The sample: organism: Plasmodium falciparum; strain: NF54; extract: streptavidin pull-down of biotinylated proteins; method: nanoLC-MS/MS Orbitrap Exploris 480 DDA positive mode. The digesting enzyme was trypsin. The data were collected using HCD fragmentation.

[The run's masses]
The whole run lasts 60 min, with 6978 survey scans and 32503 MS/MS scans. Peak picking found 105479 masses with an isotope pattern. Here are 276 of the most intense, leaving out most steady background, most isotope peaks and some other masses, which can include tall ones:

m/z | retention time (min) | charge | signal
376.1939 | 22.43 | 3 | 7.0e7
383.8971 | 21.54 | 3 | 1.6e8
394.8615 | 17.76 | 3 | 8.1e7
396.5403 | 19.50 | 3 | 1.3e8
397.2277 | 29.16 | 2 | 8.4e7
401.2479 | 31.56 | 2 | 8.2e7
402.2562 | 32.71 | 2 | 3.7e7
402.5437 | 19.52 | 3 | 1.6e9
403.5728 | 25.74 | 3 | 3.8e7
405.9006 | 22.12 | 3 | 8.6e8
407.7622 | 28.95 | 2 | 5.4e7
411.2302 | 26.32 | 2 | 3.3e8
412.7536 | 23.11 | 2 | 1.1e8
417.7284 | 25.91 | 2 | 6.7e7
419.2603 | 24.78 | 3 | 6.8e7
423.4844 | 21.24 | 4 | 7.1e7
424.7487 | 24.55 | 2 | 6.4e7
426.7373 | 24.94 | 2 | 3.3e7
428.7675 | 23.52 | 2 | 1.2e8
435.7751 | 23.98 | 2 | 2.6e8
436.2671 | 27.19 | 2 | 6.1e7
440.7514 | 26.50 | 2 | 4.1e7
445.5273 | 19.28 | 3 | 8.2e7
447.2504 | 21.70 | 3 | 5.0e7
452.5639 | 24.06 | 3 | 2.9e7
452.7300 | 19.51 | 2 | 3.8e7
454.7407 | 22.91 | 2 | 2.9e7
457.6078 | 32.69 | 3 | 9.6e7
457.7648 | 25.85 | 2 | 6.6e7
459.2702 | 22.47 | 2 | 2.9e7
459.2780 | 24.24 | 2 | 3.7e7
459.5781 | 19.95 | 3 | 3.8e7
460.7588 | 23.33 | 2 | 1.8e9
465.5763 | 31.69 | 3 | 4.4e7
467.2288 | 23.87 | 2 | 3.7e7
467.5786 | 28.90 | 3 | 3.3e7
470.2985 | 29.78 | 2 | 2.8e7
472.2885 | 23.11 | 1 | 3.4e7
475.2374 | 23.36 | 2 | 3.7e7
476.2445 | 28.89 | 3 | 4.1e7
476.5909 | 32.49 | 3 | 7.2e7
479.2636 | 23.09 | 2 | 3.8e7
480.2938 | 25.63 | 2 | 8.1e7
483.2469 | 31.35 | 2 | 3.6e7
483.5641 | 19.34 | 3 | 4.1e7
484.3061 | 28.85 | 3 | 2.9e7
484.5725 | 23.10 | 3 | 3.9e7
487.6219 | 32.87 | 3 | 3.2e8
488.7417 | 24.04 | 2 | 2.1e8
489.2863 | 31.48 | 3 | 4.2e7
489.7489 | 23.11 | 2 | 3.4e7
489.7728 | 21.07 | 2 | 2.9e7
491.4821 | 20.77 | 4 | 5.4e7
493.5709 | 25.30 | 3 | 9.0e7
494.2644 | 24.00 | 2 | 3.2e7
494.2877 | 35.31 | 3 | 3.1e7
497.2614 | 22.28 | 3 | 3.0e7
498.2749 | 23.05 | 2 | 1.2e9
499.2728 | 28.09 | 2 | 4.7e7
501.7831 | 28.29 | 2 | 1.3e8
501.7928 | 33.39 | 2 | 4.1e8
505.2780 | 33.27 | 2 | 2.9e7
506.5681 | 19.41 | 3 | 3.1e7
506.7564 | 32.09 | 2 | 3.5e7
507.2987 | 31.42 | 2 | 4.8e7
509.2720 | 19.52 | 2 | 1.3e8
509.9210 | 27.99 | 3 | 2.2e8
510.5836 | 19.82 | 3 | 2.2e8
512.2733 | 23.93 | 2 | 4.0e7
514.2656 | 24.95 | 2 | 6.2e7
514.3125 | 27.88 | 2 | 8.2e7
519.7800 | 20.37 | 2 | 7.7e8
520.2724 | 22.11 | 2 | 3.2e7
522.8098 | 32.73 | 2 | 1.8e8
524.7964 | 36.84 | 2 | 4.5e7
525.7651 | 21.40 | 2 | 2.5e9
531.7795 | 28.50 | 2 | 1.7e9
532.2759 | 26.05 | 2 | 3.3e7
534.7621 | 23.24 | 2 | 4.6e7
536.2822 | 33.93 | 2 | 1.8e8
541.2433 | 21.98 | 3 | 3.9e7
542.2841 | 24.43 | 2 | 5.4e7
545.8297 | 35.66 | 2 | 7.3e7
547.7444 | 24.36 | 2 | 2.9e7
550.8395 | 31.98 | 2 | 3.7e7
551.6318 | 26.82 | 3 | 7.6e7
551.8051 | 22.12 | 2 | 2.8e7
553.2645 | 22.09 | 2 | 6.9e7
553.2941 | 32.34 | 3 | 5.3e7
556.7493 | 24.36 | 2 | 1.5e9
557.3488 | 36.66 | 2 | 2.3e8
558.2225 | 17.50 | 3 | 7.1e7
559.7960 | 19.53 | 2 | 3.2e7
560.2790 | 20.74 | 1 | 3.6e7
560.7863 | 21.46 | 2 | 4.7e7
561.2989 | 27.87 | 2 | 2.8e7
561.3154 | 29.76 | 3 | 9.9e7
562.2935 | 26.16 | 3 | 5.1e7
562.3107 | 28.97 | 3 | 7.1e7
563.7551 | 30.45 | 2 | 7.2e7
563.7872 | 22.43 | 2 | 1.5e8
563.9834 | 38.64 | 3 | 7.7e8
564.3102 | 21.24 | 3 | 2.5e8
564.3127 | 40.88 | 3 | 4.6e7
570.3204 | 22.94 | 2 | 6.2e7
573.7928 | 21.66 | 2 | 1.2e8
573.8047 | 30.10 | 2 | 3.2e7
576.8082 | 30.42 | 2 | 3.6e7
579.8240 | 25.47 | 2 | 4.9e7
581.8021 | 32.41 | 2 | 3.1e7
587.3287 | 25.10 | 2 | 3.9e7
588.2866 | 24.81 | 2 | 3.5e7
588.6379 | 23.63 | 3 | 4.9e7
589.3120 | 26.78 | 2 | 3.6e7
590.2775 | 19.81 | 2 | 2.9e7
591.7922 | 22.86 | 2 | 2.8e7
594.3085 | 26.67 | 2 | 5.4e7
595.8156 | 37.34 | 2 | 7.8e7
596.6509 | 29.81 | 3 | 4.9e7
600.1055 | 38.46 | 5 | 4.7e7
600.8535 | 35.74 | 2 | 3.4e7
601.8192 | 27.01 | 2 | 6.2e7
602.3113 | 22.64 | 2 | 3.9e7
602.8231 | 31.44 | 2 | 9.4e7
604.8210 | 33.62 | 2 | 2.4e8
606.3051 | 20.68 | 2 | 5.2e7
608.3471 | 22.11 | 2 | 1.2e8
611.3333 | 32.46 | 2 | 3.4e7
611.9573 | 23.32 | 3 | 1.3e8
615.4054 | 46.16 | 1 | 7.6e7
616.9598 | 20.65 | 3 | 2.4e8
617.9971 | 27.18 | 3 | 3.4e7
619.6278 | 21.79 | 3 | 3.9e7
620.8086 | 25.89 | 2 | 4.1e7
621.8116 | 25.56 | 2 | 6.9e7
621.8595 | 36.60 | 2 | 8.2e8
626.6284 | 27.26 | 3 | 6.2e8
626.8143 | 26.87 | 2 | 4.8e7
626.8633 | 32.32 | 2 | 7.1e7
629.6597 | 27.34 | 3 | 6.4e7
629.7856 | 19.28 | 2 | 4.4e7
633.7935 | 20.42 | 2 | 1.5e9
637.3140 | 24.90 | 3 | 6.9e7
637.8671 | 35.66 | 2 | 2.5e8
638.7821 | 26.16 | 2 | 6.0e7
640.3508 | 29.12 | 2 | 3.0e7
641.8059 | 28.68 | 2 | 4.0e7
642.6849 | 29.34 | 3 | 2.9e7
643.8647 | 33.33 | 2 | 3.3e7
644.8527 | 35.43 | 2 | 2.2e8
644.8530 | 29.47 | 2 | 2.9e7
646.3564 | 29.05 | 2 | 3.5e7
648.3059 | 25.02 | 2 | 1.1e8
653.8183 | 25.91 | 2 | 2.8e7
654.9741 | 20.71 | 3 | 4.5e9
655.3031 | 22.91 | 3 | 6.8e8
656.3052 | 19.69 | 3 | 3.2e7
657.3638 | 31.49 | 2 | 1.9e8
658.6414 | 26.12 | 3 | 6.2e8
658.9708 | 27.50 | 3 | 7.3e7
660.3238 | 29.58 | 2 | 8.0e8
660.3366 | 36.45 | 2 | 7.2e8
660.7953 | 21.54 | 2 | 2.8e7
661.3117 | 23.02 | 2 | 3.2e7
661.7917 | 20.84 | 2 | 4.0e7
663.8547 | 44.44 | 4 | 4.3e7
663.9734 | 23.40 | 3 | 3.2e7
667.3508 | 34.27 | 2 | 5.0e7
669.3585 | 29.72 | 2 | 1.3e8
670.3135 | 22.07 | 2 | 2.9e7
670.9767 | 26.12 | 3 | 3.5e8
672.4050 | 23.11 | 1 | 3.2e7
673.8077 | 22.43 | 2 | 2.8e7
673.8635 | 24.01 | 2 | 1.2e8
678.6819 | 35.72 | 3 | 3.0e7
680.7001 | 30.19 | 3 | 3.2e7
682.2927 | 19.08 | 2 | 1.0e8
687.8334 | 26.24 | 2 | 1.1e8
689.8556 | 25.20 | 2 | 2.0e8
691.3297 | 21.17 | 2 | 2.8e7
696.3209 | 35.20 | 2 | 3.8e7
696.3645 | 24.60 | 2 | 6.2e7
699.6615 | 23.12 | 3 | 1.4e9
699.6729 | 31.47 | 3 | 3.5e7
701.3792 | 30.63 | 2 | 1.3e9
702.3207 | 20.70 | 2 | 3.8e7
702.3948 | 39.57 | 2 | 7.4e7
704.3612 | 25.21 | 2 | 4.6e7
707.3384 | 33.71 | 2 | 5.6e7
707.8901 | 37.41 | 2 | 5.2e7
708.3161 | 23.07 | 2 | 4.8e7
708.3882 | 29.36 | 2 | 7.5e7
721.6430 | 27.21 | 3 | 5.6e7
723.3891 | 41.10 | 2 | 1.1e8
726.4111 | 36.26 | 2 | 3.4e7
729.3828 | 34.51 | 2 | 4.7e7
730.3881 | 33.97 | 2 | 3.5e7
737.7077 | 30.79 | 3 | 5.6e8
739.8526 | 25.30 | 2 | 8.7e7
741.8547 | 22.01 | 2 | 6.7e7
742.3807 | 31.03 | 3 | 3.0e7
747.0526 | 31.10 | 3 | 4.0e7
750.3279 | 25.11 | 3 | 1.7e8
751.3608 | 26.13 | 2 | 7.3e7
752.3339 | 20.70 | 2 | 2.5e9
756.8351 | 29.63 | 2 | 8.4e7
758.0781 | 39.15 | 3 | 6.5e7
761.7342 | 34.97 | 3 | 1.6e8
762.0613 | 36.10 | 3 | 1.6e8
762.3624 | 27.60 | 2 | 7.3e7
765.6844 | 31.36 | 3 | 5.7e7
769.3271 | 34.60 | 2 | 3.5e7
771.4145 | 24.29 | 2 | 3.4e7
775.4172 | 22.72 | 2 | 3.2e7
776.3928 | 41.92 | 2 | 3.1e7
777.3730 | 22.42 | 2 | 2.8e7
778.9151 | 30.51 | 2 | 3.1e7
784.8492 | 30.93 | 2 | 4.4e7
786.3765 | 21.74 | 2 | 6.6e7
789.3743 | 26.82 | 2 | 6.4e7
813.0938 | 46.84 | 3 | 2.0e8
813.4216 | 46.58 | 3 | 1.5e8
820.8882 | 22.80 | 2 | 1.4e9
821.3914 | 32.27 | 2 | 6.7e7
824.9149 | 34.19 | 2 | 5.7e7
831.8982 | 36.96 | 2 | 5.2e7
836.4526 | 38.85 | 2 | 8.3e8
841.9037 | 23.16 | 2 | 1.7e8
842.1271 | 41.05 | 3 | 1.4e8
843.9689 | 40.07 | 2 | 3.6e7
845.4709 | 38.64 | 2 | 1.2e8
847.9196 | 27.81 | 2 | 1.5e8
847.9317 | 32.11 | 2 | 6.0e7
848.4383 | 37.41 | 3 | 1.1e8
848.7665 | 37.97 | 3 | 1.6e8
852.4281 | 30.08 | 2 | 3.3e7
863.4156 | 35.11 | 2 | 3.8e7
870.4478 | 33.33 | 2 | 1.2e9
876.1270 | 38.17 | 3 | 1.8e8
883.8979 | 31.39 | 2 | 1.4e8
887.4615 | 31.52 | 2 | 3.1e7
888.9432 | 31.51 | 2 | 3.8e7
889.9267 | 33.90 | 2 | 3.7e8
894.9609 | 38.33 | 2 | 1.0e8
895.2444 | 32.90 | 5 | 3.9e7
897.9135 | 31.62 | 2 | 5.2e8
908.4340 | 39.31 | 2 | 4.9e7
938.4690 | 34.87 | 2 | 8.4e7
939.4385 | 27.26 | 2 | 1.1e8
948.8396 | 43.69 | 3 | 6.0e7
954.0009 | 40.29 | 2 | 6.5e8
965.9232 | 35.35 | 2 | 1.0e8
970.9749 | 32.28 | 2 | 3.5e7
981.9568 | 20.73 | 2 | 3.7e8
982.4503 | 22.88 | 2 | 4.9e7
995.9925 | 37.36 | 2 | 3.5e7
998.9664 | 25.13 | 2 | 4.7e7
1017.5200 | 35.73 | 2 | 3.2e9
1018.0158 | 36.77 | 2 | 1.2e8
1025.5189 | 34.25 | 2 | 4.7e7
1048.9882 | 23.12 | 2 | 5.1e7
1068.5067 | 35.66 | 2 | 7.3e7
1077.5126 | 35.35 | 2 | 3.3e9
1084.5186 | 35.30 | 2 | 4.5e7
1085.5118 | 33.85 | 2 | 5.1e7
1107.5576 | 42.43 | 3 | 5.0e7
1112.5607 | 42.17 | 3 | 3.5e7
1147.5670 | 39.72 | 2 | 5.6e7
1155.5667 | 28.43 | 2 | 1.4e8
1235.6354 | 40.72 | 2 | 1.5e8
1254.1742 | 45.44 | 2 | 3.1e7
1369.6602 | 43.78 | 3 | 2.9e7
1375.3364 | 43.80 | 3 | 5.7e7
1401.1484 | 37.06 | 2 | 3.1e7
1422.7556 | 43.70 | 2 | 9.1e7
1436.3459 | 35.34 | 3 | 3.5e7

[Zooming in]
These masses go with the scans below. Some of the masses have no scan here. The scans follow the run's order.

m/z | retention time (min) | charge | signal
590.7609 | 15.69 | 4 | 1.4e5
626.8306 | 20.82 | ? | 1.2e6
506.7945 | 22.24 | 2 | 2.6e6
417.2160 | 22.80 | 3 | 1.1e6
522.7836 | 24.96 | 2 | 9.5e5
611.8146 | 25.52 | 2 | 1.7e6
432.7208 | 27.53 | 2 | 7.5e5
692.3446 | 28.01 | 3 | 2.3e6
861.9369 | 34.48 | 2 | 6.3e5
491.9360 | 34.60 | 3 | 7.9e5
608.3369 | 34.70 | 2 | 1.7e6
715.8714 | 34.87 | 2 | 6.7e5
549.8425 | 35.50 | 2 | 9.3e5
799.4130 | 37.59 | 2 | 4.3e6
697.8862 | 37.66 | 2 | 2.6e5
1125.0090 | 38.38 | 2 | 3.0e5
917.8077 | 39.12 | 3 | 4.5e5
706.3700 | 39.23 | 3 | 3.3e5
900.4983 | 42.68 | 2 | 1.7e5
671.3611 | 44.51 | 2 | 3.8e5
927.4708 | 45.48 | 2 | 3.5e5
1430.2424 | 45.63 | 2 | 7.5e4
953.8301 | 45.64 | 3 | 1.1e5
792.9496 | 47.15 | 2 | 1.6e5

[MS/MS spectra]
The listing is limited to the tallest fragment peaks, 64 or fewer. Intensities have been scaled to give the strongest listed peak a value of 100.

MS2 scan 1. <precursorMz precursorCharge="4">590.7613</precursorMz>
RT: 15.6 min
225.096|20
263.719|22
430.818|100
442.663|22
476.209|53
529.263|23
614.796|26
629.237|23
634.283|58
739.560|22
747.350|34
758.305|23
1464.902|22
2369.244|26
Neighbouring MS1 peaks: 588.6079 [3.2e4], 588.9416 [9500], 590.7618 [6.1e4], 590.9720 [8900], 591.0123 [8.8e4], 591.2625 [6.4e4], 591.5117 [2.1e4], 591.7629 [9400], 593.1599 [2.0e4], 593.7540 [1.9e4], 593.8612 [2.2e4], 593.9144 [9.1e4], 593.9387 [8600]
Shortlist:
  GTSHMDSSSNQTSHGVISADEGR - 60%
Annotated peaks:
- 225.10: internal-SH
- 476.21: y4
- 614.80: y12^2
- 629.24: b6
- 634.28: y6
- 747.35: y7

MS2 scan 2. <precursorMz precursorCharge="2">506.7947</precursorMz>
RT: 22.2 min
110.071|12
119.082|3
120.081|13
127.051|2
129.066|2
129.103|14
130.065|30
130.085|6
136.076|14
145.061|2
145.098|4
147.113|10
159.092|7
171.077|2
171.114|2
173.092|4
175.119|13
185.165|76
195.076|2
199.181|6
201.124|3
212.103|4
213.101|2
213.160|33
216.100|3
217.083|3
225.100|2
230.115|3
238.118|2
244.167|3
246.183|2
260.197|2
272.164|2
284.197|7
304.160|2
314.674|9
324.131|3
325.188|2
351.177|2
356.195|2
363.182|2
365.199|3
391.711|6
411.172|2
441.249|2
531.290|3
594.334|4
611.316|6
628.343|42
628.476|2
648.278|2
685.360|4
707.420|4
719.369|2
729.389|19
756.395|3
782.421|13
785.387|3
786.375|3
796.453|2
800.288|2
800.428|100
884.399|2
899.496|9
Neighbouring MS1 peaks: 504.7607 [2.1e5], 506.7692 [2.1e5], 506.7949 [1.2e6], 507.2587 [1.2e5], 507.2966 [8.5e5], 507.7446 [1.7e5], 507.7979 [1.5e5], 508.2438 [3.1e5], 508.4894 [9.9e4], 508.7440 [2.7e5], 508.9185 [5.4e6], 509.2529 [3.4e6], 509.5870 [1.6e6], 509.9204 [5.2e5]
Shortlist:
  LVATPNIER - 99%
Annotated peaks:
- 145.10: internal-AT-28
- 171.11: internal-VA
- 173.09: internal-AT
- 175.12: y1
- 185.17: a2
- 212.10: internal-PN
- 213.16: b2
- 284.20: b3
- 304.16: y2
- 314.67: y5^2
- 325.19: internal-PNI
- 356.20: y6-18^2
- 365.20: y6^2
- 391.71: y7-18^2
- 441.25: y8-18^2
- 531.29: y4
- 611.32: y5-17
- 628.34: y5
- 729.39: y6
- 782.42: y7-18
- 800.43: y7
- 899.50: y8

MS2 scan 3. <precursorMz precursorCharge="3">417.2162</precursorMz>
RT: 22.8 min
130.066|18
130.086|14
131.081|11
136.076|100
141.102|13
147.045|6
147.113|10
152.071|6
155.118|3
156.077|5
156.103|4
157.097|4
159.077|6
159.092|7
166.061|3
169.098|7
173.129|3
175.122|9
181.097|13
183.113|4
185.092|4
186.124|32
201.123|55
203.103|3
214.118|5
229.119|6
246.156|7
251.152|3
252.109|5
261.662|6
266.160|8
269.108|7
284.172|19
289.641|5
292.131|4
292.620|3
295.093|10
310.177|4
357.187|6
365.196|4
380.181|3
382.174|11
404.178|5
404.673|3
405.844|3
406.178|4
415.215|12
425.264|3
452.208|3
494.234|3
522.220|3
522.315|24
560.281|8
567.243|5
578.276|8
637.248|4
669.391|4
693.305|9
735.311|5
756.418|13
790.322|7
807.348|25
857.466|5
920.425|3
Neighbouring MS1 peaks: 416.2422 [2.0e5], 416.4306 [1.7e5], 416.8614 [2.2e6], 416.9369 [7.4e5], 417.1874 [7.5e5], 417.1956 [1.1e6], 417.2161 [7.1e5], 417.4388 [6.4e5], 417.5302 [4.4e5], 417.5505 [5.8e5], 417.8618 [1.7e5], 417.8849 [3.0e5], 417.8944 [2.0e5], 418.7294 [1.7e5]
Shortlist:
  YQTTSFPHIR - 99%
Annotated peaks:
- 136.08: immonium Y
- 175.12: y1
- 261.66: y4^2
- 292.13: b2
- 425.26: y3
- 522.32: y4
- 669.39: y5
- 756.42: y6
- 857.47: y7
Looks chimeric with: NVDINDYMHK (3+), giving y1 147.11, b2 214.12, y2 284.17, y3 415.22, y4 578.28, y5 693.31, y6 807.35

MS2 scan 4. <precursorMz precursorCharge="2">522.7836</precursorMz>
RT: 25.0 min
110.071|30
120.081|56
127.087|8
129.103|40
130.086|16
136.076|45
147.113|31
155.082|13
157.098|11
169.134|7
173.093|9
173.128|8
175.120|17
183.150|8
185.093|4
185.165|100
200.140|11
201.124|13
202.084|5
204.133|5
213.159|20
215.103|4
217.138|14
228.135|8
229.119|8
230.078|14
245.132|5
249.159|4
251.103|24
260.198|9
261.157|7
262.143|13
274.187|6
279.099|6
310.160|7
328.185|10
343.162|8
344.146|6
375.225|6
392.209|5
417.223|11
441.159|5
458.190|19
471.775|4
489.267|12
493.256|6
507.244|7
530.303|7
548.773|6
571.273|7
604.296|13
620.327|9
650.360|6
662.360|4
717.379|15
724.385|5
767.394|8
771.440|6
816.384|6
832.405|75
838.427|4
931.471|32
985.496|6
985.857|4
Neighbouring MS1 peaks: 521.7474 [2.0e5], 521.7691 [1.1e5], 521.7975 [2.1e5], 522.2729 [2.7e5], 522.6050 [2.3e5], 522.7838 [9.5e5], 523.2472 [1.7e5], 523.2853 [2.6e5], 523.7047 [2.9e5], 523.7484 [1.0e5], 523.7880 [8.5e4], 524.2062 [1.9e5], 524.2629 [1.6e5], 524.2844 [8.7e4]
Shortlist:
  IVDIDNIDK - 99%
Annotated peaks:
- 129.10: y1-18
- 130.09: y1-17
- 147.11: y1
- 185.17: a2
- 213.16: b2
- 262.14: y2
- 328.19: b3
- 343.16: internal-IDN
- 344.15: internal-DID
- 375.23: y3
- 458.19: internal-DIDN
- 489.27: y4
- 604.30: y5
- 717.38: y6
- 832.41: y7
- 931.47: y8

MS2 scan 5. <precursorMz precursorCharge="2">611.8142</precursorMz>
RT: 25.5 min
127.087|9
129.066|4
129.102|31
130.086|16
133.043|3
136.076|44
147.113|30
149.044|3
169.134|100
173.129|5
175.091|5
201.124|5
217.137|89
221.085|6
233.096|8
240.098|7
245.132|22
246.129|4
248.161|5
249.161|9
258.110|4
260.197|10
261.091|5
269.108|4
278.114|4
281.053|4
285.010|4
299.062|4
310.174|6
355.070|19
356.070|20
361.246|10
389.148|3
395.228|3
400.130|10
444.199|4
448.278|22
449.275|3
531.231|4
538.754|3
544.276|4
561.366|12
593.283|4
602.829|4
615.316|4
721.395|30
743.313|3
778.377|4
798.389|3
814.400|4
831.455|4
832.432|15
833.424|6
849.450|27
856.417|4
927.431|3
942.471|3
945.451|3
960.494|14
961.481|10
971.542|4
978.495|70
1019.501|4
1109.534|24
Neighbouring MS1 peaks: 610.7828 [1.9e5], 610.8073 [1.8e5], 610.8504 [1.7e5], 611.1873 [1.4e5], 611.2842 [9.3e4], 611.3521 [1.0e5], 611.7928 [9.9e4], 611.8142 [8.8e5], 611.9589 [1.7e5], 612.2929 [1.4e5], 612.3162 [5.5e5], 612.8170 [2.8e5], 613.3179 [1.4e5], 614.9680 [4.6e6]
Shortlist:
  LMEQC[Carbamidomethyl]LSTLK - 99%
Annotated peaks:
- 129.10: y1-18
- 130.09: y1-17
- 133.04: immonium C(cam)
- 147.11: y1
- 173.13: internal-LS-28
- 201.12: internal-LS
- 217.14: a2
- 233.10: internal-ME-28
- 240.10: internal-EQ-18
- 245.13: b2
- 258.11: internal-EQ
- 260.20: y2
- 261.09: internal-ME
- 361.25: y3
- 389.15: internal-MEQ
- 448.28: y4
- 561.37: y5
- 721.40: y6
- 832.43: y7-17
- 849.45: y7
- 978.50: y8
- 1109.53: y9

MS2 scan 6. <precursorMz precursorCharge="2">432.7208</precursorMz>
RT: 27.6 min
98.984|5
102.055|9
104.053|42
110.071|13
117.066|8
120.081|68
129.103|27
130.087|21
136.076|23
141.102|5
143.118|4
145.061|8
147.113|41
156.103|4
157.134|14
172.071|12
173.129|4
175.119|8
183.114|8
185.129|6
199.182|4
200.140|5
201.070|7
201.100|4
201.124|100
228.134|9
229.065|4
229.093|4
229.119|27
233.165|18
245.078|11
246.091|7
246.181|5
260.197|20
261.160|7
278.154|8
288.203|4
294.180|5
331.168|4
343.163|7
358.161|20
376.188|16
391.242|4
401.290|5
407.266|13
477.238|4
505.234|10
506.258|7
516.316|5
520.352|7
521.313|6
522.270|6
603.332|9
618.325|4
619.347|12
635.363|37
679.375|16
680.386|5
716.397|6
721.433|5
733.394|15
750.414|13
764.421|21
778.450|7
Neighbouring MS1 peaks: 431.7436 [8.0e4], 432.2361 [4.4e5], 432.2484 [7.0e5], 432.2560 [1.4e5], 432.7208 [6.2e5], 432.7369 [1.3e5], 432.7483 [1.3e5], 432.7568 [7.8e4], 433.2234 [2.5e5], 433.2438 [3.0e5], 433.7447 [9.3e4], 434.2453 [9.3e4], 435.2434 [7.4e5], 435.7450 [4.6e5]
Shortlist:
  MNIDIMK - 99%
Annotated peaks:
- 104.05: immonium M
- 129.10: y1-18
- 130.09: y1-17
- 147.11: y1
- 229.07: b2-17
- 246.09: b2
- 278.15: y2
- 391.24: y3
- 506.26: y4
- 619.35: y5
- 733.39: y6

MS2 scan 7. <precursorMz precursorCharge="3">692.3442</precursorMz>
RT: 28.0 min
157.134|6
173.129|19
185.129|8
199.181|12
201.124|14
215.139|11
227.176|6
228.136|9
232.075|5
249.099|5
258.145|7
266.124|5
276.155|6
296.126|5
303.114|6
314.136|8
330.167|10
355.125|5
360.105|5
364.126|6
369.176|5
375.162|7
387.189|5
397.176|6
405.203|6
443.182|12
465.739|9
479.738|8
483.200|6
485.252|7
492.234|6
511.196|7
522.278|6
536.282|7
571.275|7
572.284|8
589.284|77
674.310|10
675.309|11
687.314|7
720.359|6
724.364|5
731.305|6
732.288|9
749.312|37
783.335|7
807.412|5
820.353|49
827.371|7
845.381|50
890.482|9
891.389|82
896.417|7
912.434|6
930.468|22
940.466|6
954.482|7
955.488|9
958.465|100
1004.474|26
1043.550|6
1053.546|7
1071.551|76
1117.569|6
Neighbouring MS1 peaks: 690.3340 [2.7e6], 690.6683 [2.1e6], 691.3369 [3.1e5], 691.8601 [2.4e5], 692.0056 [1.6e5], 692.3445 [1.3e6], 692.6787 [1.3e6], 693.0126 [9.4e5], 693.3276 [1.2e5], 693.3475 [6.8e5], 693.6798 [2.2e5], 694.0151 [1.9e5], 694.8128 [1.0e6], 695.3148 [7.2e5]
Shortlist:
  IAYHSDTGLLIAAC[Carbamidomethyl]PSEEK - 99%
Annotated peaks:
- 157.13: a2
- 185.13: b2
- 199.18: internal-LL-28
- 227.18: internal-LL
- 232.08: internal-AC[Carbamidomethyl]
- 258.15: y2-18
- 276.16: y2
- 296.13: internal-PSE-18
- 303.11: internal-AAC[Carbamidomethyl]
- 314.14: internal-PSE
- 375.16: y6^2
- 387.19: y3-18
- 405.20: y3
- 443.18: internal-PSEE
- 479.74: b9^2
- 485.25: b4
- 492.23: y4
- 536.28: b10^2
- 571.28: y5-18
- 572.28: b5
- 589.28: y5
- 687.31: b6
- 731.31: y6-18
- 732.29: y6-17
- 749.31: y6
- 820.35: y7
- 827.37: b8-18
- 845.38: b8
- 891.39: y8
- 930.47: a9
- 940.47: b9-18
- 958.47: b9
- 1004.47: y9
- 1043.55: a10
- 1053.55: b10-18
- 1071.55: b10
- 1117.57: y10

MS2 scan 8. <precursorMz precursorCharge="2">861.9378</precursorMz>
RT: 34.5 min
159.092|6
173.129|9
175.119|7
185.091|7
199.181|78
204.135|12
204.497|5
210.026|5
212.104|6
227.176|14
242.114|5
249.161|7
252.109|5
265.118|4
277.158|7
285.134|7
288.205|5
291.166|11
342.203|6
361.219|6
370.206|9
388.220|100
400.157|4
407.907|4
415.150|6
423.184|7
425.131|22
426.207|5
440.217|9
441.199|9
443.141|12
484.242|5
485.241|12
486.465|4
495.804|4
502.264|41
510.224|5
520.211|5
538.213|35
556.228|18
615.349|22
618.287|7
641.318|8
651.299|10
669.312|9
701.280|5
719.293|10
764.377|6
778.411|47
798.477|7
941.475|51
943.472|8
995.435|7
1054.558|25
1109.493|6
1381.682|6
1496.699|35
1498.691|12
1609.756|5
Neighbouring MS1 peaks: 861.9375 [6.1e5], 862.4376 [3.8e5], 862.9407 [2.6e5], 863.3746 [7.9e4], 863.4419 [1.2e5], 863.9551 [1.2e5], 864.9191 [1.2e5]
Shortlist: unassigned

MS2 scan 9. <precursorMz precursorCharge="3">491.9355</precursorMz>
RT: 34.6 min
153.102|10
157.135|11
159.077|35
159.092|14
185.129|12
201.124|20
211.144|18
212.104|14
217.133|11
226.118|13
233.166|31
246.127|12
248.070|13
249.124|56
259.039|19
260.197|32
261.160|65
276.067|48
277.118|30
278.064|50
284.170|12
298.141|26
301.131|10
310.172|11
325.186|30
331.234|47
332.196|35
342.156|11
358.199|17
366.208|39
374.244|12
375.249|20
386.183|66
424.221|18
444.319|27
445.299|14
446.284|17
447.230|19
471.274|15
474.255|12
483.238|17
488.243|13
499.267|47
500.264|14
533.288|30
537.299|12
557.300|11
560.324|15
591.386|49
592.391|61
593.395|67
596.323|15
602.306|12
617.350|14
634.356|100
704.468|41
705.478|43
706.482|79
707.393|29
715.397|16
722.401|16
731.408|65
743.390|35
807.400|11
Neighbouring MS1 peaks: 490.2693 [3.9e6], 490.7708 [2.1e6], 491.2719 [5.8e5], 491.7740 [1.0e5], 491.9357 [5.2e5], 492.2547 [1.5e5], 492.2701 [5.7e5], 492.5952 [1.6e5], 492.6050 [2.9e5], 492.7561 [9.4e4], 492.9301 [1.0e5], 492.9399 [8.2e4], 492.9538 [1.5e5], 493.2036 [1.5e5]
Shortlist:
  FTHIPFPPLNYK - 99%
Annotated peaks:
- 249.12: b2
- 310.17: y2
- 325.19: internal-PLN
- 366.21: y6^2
- 386.18: b3
- 424.22: y3
- 471.27: a4
- 499.27: b4
- 537.30: y4
- 596.32: b5
- 634.36: y5
- 715.40: a6
- 731.41: y6
- 743.39: b6

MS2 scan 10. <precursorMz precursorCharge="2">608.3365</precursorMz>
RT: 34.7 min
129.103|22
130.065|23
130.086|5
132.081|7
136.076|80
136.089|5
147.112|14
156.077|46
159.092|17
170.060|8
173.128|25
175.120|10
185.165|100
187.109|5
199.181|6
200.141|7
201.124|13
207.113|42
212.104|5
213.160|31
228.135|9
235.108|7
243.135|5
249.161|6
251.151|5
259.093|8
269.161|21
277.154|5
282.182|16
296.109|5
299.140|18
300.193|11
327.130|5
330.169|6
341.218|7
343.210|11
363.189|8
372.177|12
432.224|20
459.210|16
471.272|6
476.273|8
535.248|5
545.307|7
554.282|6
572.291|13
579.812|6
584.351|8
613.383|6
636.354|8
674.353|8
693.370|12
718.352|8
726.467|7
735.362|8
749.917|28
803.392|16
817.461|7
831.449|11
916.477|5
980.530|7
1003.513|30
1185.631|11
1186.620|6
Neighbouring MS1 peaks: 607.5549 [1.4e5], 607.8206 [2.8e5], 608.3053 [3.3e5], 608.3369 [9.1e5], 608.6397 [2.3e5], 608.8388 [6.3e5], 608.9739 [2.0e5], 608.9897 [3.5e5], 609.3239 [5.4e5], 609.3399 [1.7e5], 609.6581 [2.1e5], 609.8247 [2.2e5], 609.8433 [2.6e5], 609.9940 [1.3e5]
Shortlist:
  IVSIEEIYLH - 99%
Annotated peaks:
- 136.08: immonium Y
- 156.08: y1
- 173.13: internal-SI-28
- 185.17: a2
- 187.11: internal-VS
- 201.12: internal-SI
- 213.16: b2
- 243.14: internal-IE
- 249.16: internal-IY-28
- 251.15: y2-18
- 259.09: internal-EE
- 269.16: y2
- 277.15: internal-IY
- 282.18: b3-18
- 300.19: b3
- 372.18: internal-IEE
- 432.22: y3
- 459.21: internal-SIEE
- 545.31: y4
- 674.35: y5
- 803.39: y6
- 916.48: y7
- 1003.51: y8

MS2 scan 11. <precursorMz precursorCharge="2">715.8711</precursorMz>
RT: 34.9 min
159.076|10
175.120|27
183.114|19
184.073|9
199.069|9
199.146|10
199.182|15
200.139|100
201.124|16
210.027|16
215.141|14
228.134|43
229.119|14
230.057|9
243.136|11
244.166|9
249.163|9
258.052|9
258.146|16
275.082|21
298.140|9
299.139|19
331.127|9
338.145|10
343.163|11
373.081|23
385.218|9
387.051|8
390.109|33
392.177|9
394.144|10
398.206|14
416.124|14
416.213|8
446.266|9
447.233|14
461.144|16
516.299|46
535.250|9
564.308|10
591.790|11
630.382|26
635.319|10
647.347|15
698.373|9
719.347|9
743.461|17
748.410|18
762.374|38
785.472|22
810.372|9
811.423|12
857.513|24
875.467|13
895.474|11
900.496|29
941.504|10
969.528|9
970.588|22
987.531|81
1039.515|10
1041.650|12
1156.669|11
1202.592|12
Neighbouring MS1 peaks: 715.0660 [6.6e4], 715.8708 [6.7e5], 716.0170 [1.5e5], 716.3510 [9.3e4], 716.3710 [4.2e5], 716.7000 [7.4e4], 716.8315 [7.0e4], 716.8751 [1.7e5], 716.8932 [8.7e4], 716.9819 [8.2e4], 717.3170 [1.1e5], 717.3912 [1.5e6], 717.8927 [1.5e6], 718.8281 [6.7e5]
Shortlist:
  C[Carbamidomethyl]NDALNIALEAVK - 99%
Annotated peaks:
- 258.05: b2-17
- 275.08: b2
- 373.08: b3-17
- 390.11: b3
- 446.27: y4
- 461.14: b4
- 630.38: y6
- 743.46: y7
- 857.51: y8
- 970.59: y9
- 1041.65: y10
- 1156.67: y11

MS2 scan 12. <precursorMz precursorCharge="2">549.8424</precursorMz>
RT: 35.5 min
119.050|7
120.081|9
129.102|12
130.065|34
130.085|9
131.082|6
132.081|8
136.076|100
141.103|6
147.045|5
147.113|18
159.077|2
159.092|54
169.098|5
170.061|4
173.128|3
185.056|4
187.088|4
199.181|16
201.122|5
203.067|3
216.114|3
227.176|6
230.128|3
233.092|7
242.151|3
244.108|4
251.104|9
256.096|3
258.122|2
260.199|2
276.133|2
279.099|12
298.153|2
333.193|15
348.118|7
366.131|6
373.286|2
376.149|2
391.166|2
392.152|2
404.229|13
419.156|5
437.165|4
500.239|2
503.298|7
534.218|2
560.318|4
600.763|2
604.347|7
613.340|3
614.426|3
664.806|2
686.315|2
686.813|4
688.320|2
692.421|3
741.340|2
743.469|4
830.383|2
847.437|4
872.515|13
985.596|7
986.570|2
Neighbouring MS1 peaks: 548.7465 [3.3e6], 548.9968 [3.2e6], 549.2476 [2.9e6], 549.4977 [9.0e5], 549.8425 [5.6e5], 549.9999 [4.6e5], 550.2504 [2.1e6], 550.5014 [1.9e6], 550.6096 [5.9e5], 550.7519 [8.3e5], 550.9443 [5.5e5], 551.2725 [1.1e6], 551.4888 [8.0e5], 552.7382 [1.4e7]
Shortlist:
  ILEELQLLK - 99%
Annotated peaks:
- 129.10: y1-18
- 130.09: y1-17
- 147.11: y1
- 199.18: a2
- 227.18: b2
- 260.20: y2
- 373.29: y3
- 614.43: y5
- 743.47: y6
- 872.52: y7
- 985.60: y8

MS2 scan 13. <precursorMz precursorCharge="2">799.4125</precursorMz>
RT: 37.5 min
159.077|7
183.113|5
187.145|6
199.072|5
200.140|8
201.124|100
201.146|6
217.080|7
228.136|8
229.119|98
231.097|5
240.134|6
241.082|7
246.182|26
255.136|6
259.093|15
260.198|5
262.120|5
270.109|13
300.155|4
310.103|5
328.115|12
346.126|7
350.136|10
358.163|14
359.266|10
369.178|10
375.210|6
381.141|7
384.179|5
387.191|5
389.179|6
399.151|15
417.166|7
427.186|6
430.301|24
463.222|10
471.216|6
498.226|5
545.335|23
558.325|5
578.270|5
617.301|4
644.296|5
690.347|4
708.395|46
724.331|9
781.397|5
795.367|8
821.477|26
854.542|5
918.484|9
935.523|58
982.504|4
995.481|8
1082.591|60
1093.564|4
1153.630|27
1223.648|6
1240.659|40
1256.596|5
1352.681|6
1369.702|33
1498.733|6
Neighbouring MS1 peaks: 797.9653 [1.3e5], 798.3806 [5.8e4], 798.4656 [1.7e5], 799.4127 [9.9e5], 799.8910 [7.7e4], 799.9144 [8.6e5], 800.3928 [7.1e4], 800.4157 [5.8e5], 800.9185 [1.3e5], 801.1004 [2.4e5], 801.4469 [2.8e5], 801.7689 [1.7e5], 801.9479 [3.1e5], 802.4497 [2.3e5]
Shortlist:
  VEESAFNLYDAIVK - 99%
Annotated peaks:
- 159.08: internal-SA
- 199.07: internal-ES-18
- 200.14: internal-NL-28
- 201.12: a2
- 217.08: internal-ES
- 228.14: internal-NL
- 229.12: b2
- 231.10: internal-EE-28
- 241.08: internal-EE-18
- 246.18: y2
- 259.09: internal-EE
- 262.12: internal-FN
- 300.16: internal-DAI
- 328.12: internal-EES-18
- 346.13: internal-EES
- 350.14: internal-YDA
- 358.16: b3
- 359.27: y3
- 427.19: b4-18
- 430.30: y4
- 463.22: internal-LYDA
- 545.34: y5
- 708.40: y6
- 821.48: y7
- 935.52: y8
- 1082.59: y9
- 1153.63: y10
- 1240.66: y11
- 1352.68: y12-17
- 1369.70: y12
- 1498.73: y13

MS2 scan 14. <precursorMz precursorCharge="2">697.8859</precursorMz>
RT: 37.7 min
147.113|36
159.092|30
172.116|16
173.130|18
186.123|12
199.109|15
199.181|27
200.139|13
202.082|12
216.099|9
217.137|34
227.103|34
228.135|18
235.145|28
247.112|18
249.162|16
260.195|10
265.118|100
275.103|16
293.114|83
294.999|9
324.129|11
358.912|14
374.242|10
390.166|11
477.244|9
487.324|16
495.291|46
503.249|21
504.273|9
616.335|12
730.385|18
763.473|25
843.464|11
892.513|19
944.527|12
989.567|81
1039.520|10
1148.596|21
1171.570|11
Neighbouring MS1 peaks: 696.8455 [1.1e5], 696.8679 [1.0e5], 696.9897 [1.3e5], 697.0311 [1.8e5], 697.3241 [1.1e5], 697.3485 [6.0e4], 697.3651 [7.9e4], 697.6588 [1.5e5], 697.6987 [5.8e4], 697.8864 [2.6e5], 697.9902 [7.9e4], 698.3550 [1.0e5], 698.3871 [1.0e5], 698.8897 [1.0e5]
Shortlist:
  EYIPEYLLNIK - 99%
Annotated peaks:
- 147.11: y1
- 199.11: internal-PE-28
- 200.14: internal-LN-28
- 227.10: internal-PE
- 228.14: internal-LN
- 260.20: y2
- 265.12: a2
- 275.10: b2-18
- 293.11: b2
- 374.24: y3
- 390.17: internal-PEY
- 487.32: y4
- 495.29: y8^2
- 503.25: b4
- 616.34: internal-PEYLL
- 763.47: y6
- 892.51: y7
- 989.57: y8

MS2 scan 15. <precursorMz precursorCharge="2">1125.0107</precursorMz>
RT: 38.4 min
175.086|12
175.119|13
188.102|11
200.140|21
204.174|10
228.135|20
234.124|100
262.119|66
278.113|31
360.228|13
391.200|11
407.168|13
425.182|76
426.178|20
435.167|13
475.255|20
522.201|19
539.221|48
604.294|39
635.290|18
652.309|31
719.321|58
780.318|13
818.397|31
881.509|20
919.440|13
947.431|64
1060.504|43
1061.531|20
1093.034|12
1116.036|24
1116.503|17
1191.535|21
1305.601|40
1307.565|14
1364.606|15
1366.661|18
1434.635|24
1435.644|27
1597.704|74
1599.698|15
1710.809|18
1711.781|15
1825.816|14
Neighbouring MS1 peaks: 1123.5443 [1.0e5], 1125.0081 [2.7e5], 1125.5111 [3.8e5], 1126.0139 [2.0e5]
Shortlist:
  NFYNIYENMIEVDEDNVK - 99%
Annotated peaks:
- 200.14: internal-NI-28
- 228.14: internal-NI
- 234.12: a2
- 262.12: b2
- 278.11: internal-YN
- 360.23: y3
- 391.20: internal-YNI
- 407.17: b3-18
- 425.18: b3
- 475.26: y4
- 522.20: b4-17
- 539.22: b4
- 604.29: y5
- 635.29: b5-17
- 652.31: b5
- 719.32: y6
- 818.40: y7
- 947.43: y8
- 1060.50: y9
- 1116.50: precursor-17^2
- 1191.54: y10
- 1305.60: y11
- 1434.64: y12
- 1435.64: y12 isotope
- 1597.70: y13
- 1710.81: y14

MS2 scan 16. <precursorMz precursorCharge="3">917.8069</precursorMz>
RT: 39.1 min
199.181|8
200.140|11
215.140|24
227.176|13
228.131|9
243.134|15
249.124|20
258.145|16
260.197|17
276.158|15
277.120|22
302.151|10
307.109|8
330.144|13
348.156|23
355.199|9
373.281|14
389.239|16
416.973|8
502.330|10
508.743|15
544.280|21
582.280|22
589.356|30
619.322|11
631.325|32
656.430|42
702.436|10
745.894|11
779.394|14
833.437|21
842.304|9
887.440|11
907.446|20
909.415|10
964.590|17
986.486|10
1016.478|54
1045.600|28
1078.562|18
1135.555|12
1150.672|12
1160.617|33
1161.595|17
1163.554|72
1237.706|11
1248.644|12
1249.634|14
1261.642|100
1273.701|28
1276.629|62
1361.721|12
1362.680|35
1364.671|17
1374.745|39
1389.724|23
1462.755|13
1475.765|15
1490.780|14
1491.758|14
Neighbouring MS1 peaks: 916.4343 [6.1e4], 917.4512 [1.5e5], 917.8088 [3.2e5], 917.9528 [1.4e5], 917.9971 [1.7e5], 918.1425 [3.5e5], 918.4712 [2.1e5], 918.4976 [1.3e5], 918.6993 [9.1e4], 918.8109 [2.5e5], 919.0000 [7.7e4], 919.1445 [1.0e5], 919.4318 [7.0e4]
Shortlist:
  RIDFSPNGEFLITPSGIQFEQVEK - 90%
Annotated peaks:
- 199.18: internal-LI-28
- 215.14: internal-IT
- 227.18: internal-LI
- 258.15: y2-18
- 276.16: y2
- 355.20: internal-PSGI
- 508.74: b9^2
- 582.28: b10^2
- 619.32: b5
- 631.33: y11^2
- 745.89: b13^2
- 779.39: y6
- 887.44: b8
- 907.45: y7
- 1016.48: b9
- 1135.56: a10
- 1163.55: b10
- 1248.64: a11
- 1261.64: y11
- 1276.63: b11
- 1361.72: a12
- 1362.68: y12
- 1389.72: b12
- 1475.77: y13
- 1490.78: b13
Looks chimeric with: EFALTLDSQQISLLEK (2+), giving b2 277.12, b3 348.16, y3 389.24, y5 589.36, y6 702.44, y10 1160.62, y11 1273.70, y12 1374.75

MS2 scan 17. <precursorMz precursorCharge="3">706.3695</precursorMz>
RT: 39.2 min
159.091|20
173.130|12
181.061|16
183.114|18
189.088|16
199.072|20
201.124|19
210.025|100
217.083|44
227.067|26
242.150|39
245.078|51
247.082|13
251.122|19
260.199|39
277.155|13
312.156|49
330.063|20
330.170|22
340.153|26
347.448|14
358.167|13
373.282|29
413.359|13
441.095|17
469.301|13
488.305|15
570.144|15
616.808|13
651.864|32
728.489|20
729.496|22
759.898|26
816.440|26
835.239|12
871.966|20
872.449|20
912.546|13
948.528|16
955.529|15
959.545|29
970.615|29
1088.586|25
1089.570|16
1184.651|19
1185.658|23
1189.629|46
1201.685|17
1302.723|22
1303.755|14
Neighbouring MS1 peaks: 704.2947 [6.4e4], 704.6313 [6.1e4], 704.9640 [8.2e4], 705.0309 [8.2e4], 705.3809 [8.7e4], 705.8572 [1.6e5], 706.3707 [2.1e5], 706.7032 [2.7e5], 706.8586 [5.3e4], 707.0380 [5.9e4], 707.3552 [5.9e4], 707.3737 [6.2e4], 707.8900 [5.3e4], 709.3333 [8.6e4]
Shortlist:
  EDIQLSELTEDDIKDILK - 99%
Annotated peaks:
- 173.13: internal-LS-28
- 183.11: internal-LS-18
- 201.12: internal-LS
- 217.08: a2
- 227.07: b2-18
- 242.15: internal-IQ
- 245.08: b2
- 260.20: y2
- 330.17: a3
- 340.15: b3-18
- 358.17: b3
- 373.28: y3
- 488.31: y4
- 651.86: y11^2
- 729.50: y6
- 759.90: y13^2
- 816.44: y14^2
- 871.97: y15-17^2
- 959.55: y8
- 1088.59: y9
- 1189.63: y10
- 1302.72: y11

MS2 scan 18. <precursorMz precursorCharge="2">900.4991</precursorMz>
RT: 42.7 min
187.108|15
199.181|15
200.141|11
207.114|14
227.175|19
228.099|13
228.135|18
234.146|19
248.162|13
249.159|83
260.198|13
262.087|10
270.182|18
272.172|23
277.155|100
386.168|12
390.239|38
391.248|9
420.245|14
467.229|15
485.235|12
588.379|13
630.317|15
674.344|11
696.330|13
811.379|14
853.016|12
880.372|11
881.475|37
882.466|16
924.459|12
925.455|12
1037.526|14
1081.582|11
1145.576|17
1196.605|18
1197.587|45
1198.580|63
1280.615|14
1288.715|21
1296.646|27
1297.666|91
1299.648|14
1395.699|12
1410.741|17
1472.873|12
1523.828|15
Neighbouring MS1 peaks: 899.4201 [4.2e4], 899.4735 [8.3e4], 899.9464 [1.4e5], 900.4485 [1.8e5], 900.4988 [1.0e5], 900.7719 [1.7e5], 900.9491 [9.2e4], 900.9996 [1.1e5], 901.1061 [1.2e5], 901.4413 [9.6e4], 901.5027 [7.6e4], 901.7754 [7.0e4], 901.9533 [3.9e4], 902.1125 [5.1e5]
Shortlist:
  YIILTDTVSNLFSVSK - 99%
Annotated peaks:
- 187.11: internal-VS
- 199.18: internal-II-28
- 200.14: internal-NL-28
- 227.18: internal-II
- 228.14: internal-NL
- 234.15: y2
- 249.16: a2
- 277.16: b2
- 390.24: b3
- 420.25: y4
- 881.48: y8
- 1081.58: y10
- 1196.61: y11
- 1280.62: y12-17
- 1297.67: y12
- 1410.74: y13
- 1523.83: y14

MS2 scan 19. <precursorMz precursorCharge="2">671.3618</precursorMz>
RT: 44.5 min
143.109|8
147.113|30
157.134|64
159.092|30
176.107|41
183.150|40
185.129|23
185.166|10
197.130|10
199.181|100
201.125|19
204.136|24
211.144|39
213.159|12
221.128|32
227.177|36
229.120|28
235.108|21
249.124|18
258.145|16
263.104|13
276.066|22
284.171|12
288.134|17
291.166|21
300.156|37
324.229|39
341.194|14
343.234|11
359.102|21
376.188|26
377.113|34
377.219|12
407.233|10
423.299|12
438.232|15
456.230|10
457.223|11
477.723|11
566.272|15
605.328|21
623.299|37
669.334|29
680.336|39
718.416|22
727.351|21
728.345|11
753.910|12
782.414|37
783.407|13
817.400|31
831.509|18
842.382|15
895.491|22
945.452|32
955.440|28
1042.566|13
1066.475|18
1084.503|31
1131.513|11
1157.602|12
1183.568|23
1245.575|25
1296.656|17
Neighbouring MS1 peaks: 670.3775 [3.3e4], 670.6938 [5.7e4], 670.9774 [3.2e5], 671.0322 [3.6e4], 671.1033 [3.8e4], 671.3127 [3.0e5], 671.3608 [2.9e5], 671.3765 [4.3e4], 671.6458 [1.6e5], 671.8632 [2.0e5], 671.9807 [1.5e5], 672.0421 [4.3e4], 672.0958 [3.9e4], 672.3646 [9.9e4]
Shortlist:
  ALDFLLFDM[Oxidation]LK - 99%
Annotated peaks:
- 147.11: y1
- 157.13: a2
- 185.13: b2
- 300.16: b3
- 343.23: y3-64
- 407.23: y3
- 605.33: y5-64
- 669.33: y5
- 718.42: y6-64
- 782.41: y6
- 895.49: y7
- 1042.57: y8
- 1157.60: y9
Looks chimeric with: IIC[Carbamidomethyl]DTYGGWGAHGGGAFSGK (3+), giving y2 204.14, b2 227.18, y3 291.17, y8 680.34, y9 817.40, y11 945.45, b9 1066.48, y14 1245.58

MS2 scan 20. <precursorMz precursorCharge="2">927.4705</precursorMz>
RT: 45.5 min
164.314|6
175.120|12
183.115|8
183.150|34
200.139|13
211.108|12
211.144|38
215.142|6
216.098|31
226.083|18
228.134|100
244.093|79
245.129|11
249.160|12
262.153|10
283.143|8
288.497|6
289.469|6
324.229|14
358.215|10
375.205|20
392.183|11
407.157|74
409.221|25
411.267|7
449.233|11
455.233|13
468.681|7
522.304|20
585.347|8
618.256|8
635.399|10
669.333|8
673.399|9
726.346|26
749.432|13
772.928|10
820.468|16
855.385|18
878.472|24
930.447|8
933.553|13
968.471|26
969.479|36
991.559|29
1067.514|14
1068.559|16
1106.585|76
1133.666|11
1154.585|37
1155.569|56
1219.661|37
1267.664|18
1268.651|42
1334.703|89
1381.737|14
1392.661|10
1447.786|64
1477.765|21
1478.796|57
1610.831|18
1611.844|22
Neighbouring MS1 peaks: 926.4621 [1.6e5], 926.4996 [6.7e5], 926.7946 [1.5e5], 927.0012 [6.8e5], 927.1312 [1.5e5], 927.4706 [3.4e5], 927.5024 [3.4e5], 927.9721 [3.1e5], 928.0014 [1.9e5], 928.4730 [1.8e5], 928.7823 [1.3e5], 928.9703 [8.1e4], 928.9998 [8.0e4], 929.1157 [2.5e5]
Shortlist:
  NEYLDIDLENLIFSR - 99%
Annotated peaks:
- 175.12: y1
- 216.10: a2
- 226.08: b2-18
- 244.09: b2
- 262.15: y2
- 392.18: internal-YLD
- 407.16: b3
- 409.22: y3
- 522.30: y4
- 635.40: y5
- 749.43: y6
- 878.47: y7
- 991.56: y8
- 1106.59: y9
- 1219.66: y10
- 1334.70: y11
- 1447.79: y12
- 1610.83: y13
- 1611.84: y13 isotope
Looks chimeric with: LNFPIISVLEGGYNTSK (2+), giving b2 228.13, b3 375.21, y7 726.35, y8 855.39, y9 968.47, y12 1267.66

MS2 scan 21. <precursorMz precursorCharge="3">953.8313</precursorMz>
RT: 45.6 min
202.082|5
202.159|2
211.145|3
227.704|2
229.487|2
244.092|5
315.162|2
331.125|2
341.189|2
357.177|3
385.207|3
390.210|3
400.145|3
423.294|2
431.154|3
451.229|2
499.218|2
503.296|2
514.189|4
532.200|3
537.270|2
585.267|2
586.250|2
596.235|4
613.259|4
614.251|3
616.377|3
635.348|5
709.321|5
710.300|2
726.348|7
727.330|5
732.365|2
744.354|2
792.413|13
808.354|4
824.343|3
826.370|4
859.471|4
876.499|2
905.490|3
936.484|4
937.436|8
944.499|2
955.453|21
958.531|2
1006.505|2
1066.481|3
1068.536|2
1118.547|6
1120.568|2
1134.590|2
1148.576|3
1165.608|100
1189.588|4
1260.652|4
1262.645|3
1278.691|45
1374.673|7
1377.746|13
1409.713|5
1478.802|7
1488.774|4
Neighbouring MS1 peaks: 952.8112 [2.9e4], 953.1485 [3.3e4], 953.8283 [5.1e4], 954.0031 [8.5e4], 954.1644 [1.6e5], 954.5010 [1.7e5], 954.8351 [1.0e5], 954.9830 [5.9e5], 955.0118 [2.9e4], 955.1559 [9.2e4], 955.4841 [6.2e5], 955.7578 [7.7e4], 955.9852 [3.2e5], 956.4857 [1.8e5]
Shortlist:
  ENILQSYILSNPINAAC[Carbamidomethyl]VNELLTNR - 90%
Annotated peaks:
- 244.09: b2
- 357.18: b3
- 390.21: y3
- 503.30: y4
- 616.38: y5
- 859.47: y7
- 958.53: y8
- 1118.55: y9
- 1189.59: y10
- 1260.65: y11
- 1374.67: y12

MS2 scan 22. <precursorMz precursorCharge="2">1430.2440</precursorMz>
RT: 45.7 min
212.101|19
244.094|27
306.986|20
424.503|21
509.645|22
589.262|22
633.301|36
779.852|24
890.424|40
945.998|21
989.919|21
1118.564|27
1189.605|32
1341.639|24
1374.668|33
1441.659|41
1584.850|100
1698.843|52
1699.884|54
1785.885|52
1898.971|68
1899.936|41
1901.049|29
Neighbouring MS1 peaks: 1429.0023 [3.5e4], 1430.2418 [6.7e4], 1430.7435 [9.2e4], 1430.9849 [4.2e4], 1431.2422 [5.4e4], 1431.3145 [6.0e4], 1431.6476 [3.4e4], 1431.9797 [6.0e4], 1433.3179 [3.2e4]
Same neutral mass as scan 21, in a different charge state and at about the same time. The peaks in common include scan 21's b2, y9, y10 and y12.
Shortlist:
  ENILQSYILSNPINAAC[Carbamidomethyl]VNELLTNR - 90%
Annotated peaks:
- 244.09: b2
- 1118.56: y9
- 1189.61: y10
- 1374.67: y12
- 1698.84: y15
- 1785.89: y16
- 1898.97: y17

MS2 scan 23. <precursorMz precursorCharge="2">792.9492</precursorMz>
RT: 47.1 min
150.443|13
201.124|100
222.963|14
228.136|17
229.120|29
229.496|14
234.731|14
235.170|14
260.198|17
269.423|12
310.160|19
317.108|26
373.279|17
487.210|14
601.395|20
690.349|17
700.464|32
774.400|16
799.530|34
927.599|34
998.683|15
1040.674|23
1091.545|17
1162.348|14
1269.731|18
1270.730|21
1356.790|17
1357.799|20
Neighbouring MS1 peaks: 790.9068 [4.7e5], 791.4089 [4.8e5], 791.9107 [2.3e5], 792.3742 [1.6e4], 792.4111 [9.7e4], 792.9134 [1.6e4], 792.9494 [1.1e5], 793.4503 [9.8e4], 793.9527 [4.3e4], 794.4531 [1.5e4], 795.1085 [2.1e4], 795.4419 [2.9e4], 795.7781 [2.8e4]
Shortlist:
  DLSN[Deamidated]NIQVVLDLLK - 55%
  DLSNN[Deamidated]IQVVLDLLK - 35%
Annotated peaks (top candidate):
- 201.12: a2
- 228.14: internal-NI
- 229.12: b2
- 260.20: y2
- 317.11: internal-SN[Deamidated]N
- 373.28: y3
- 601.40: y5
- 700.46: y6
- 799.53: y7
- 927.60: y8
- 1040.67: y9
- 1269.73: y11
- 1270.73: y11 isotope
- 1356.79: y12
- 1357.80: y12 isotope

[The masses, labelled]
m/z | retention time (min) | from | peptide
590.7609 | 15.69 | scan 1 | GTSHMDSSSNQTSHGVISADEGR (uncertain)
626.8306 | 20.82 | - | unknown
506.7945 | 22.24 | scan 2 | LVATPNIER
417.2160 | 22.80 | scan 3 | YQTTSFPHIR
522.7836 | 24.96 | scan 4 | IVDIDNIDK
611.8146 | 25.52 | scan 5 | LMEQC[Carbamidomethyl]LSTLK
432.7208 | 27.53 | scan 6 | MNIDIMK
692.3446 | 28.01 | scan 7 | IAYHSDTGLLIAAC[Carbamidomethyl]PSEEK
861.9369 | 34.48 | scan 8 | unknown
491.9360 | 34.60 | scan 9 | FTHIPFPPLNYK
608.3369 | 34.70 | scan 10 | IVSIEEIYLH
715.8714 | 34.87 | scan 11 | C[Carbamidomethyl]NDALNIALEAVK
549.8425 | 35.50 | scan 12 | ILEELQLLK
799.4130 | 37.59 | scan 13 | VEESAFNLYDAIVK
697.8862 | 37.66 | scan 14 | EYIPEYLLNIK
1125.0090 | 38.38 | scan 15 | NFYNIYENMIEVDEDNVK
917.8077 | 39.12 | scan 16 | RIDFSPNGEFLITPSGIQFEQVEK
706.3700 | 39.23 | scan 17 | EDIQLSELTEDDIKDILK
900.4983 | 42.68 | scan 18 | YIILTDTVSNLFSVSK
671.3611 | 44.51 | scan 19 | ALDFLLFDM[Oxidation]LK
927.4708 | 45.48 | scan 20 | NEYLDIDLENLIFSR
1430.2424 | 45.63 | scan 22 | ENILQSYILSNPINAAC[Carbamidomethyl]VNELLTNR
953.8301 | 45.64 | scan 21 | ENILQSYILSNPINAAC[Carbamidomethyl]VNELLTNR
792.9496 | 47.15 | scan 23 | DLSN[Deamidated]NIQVVLDLLK (uncertain)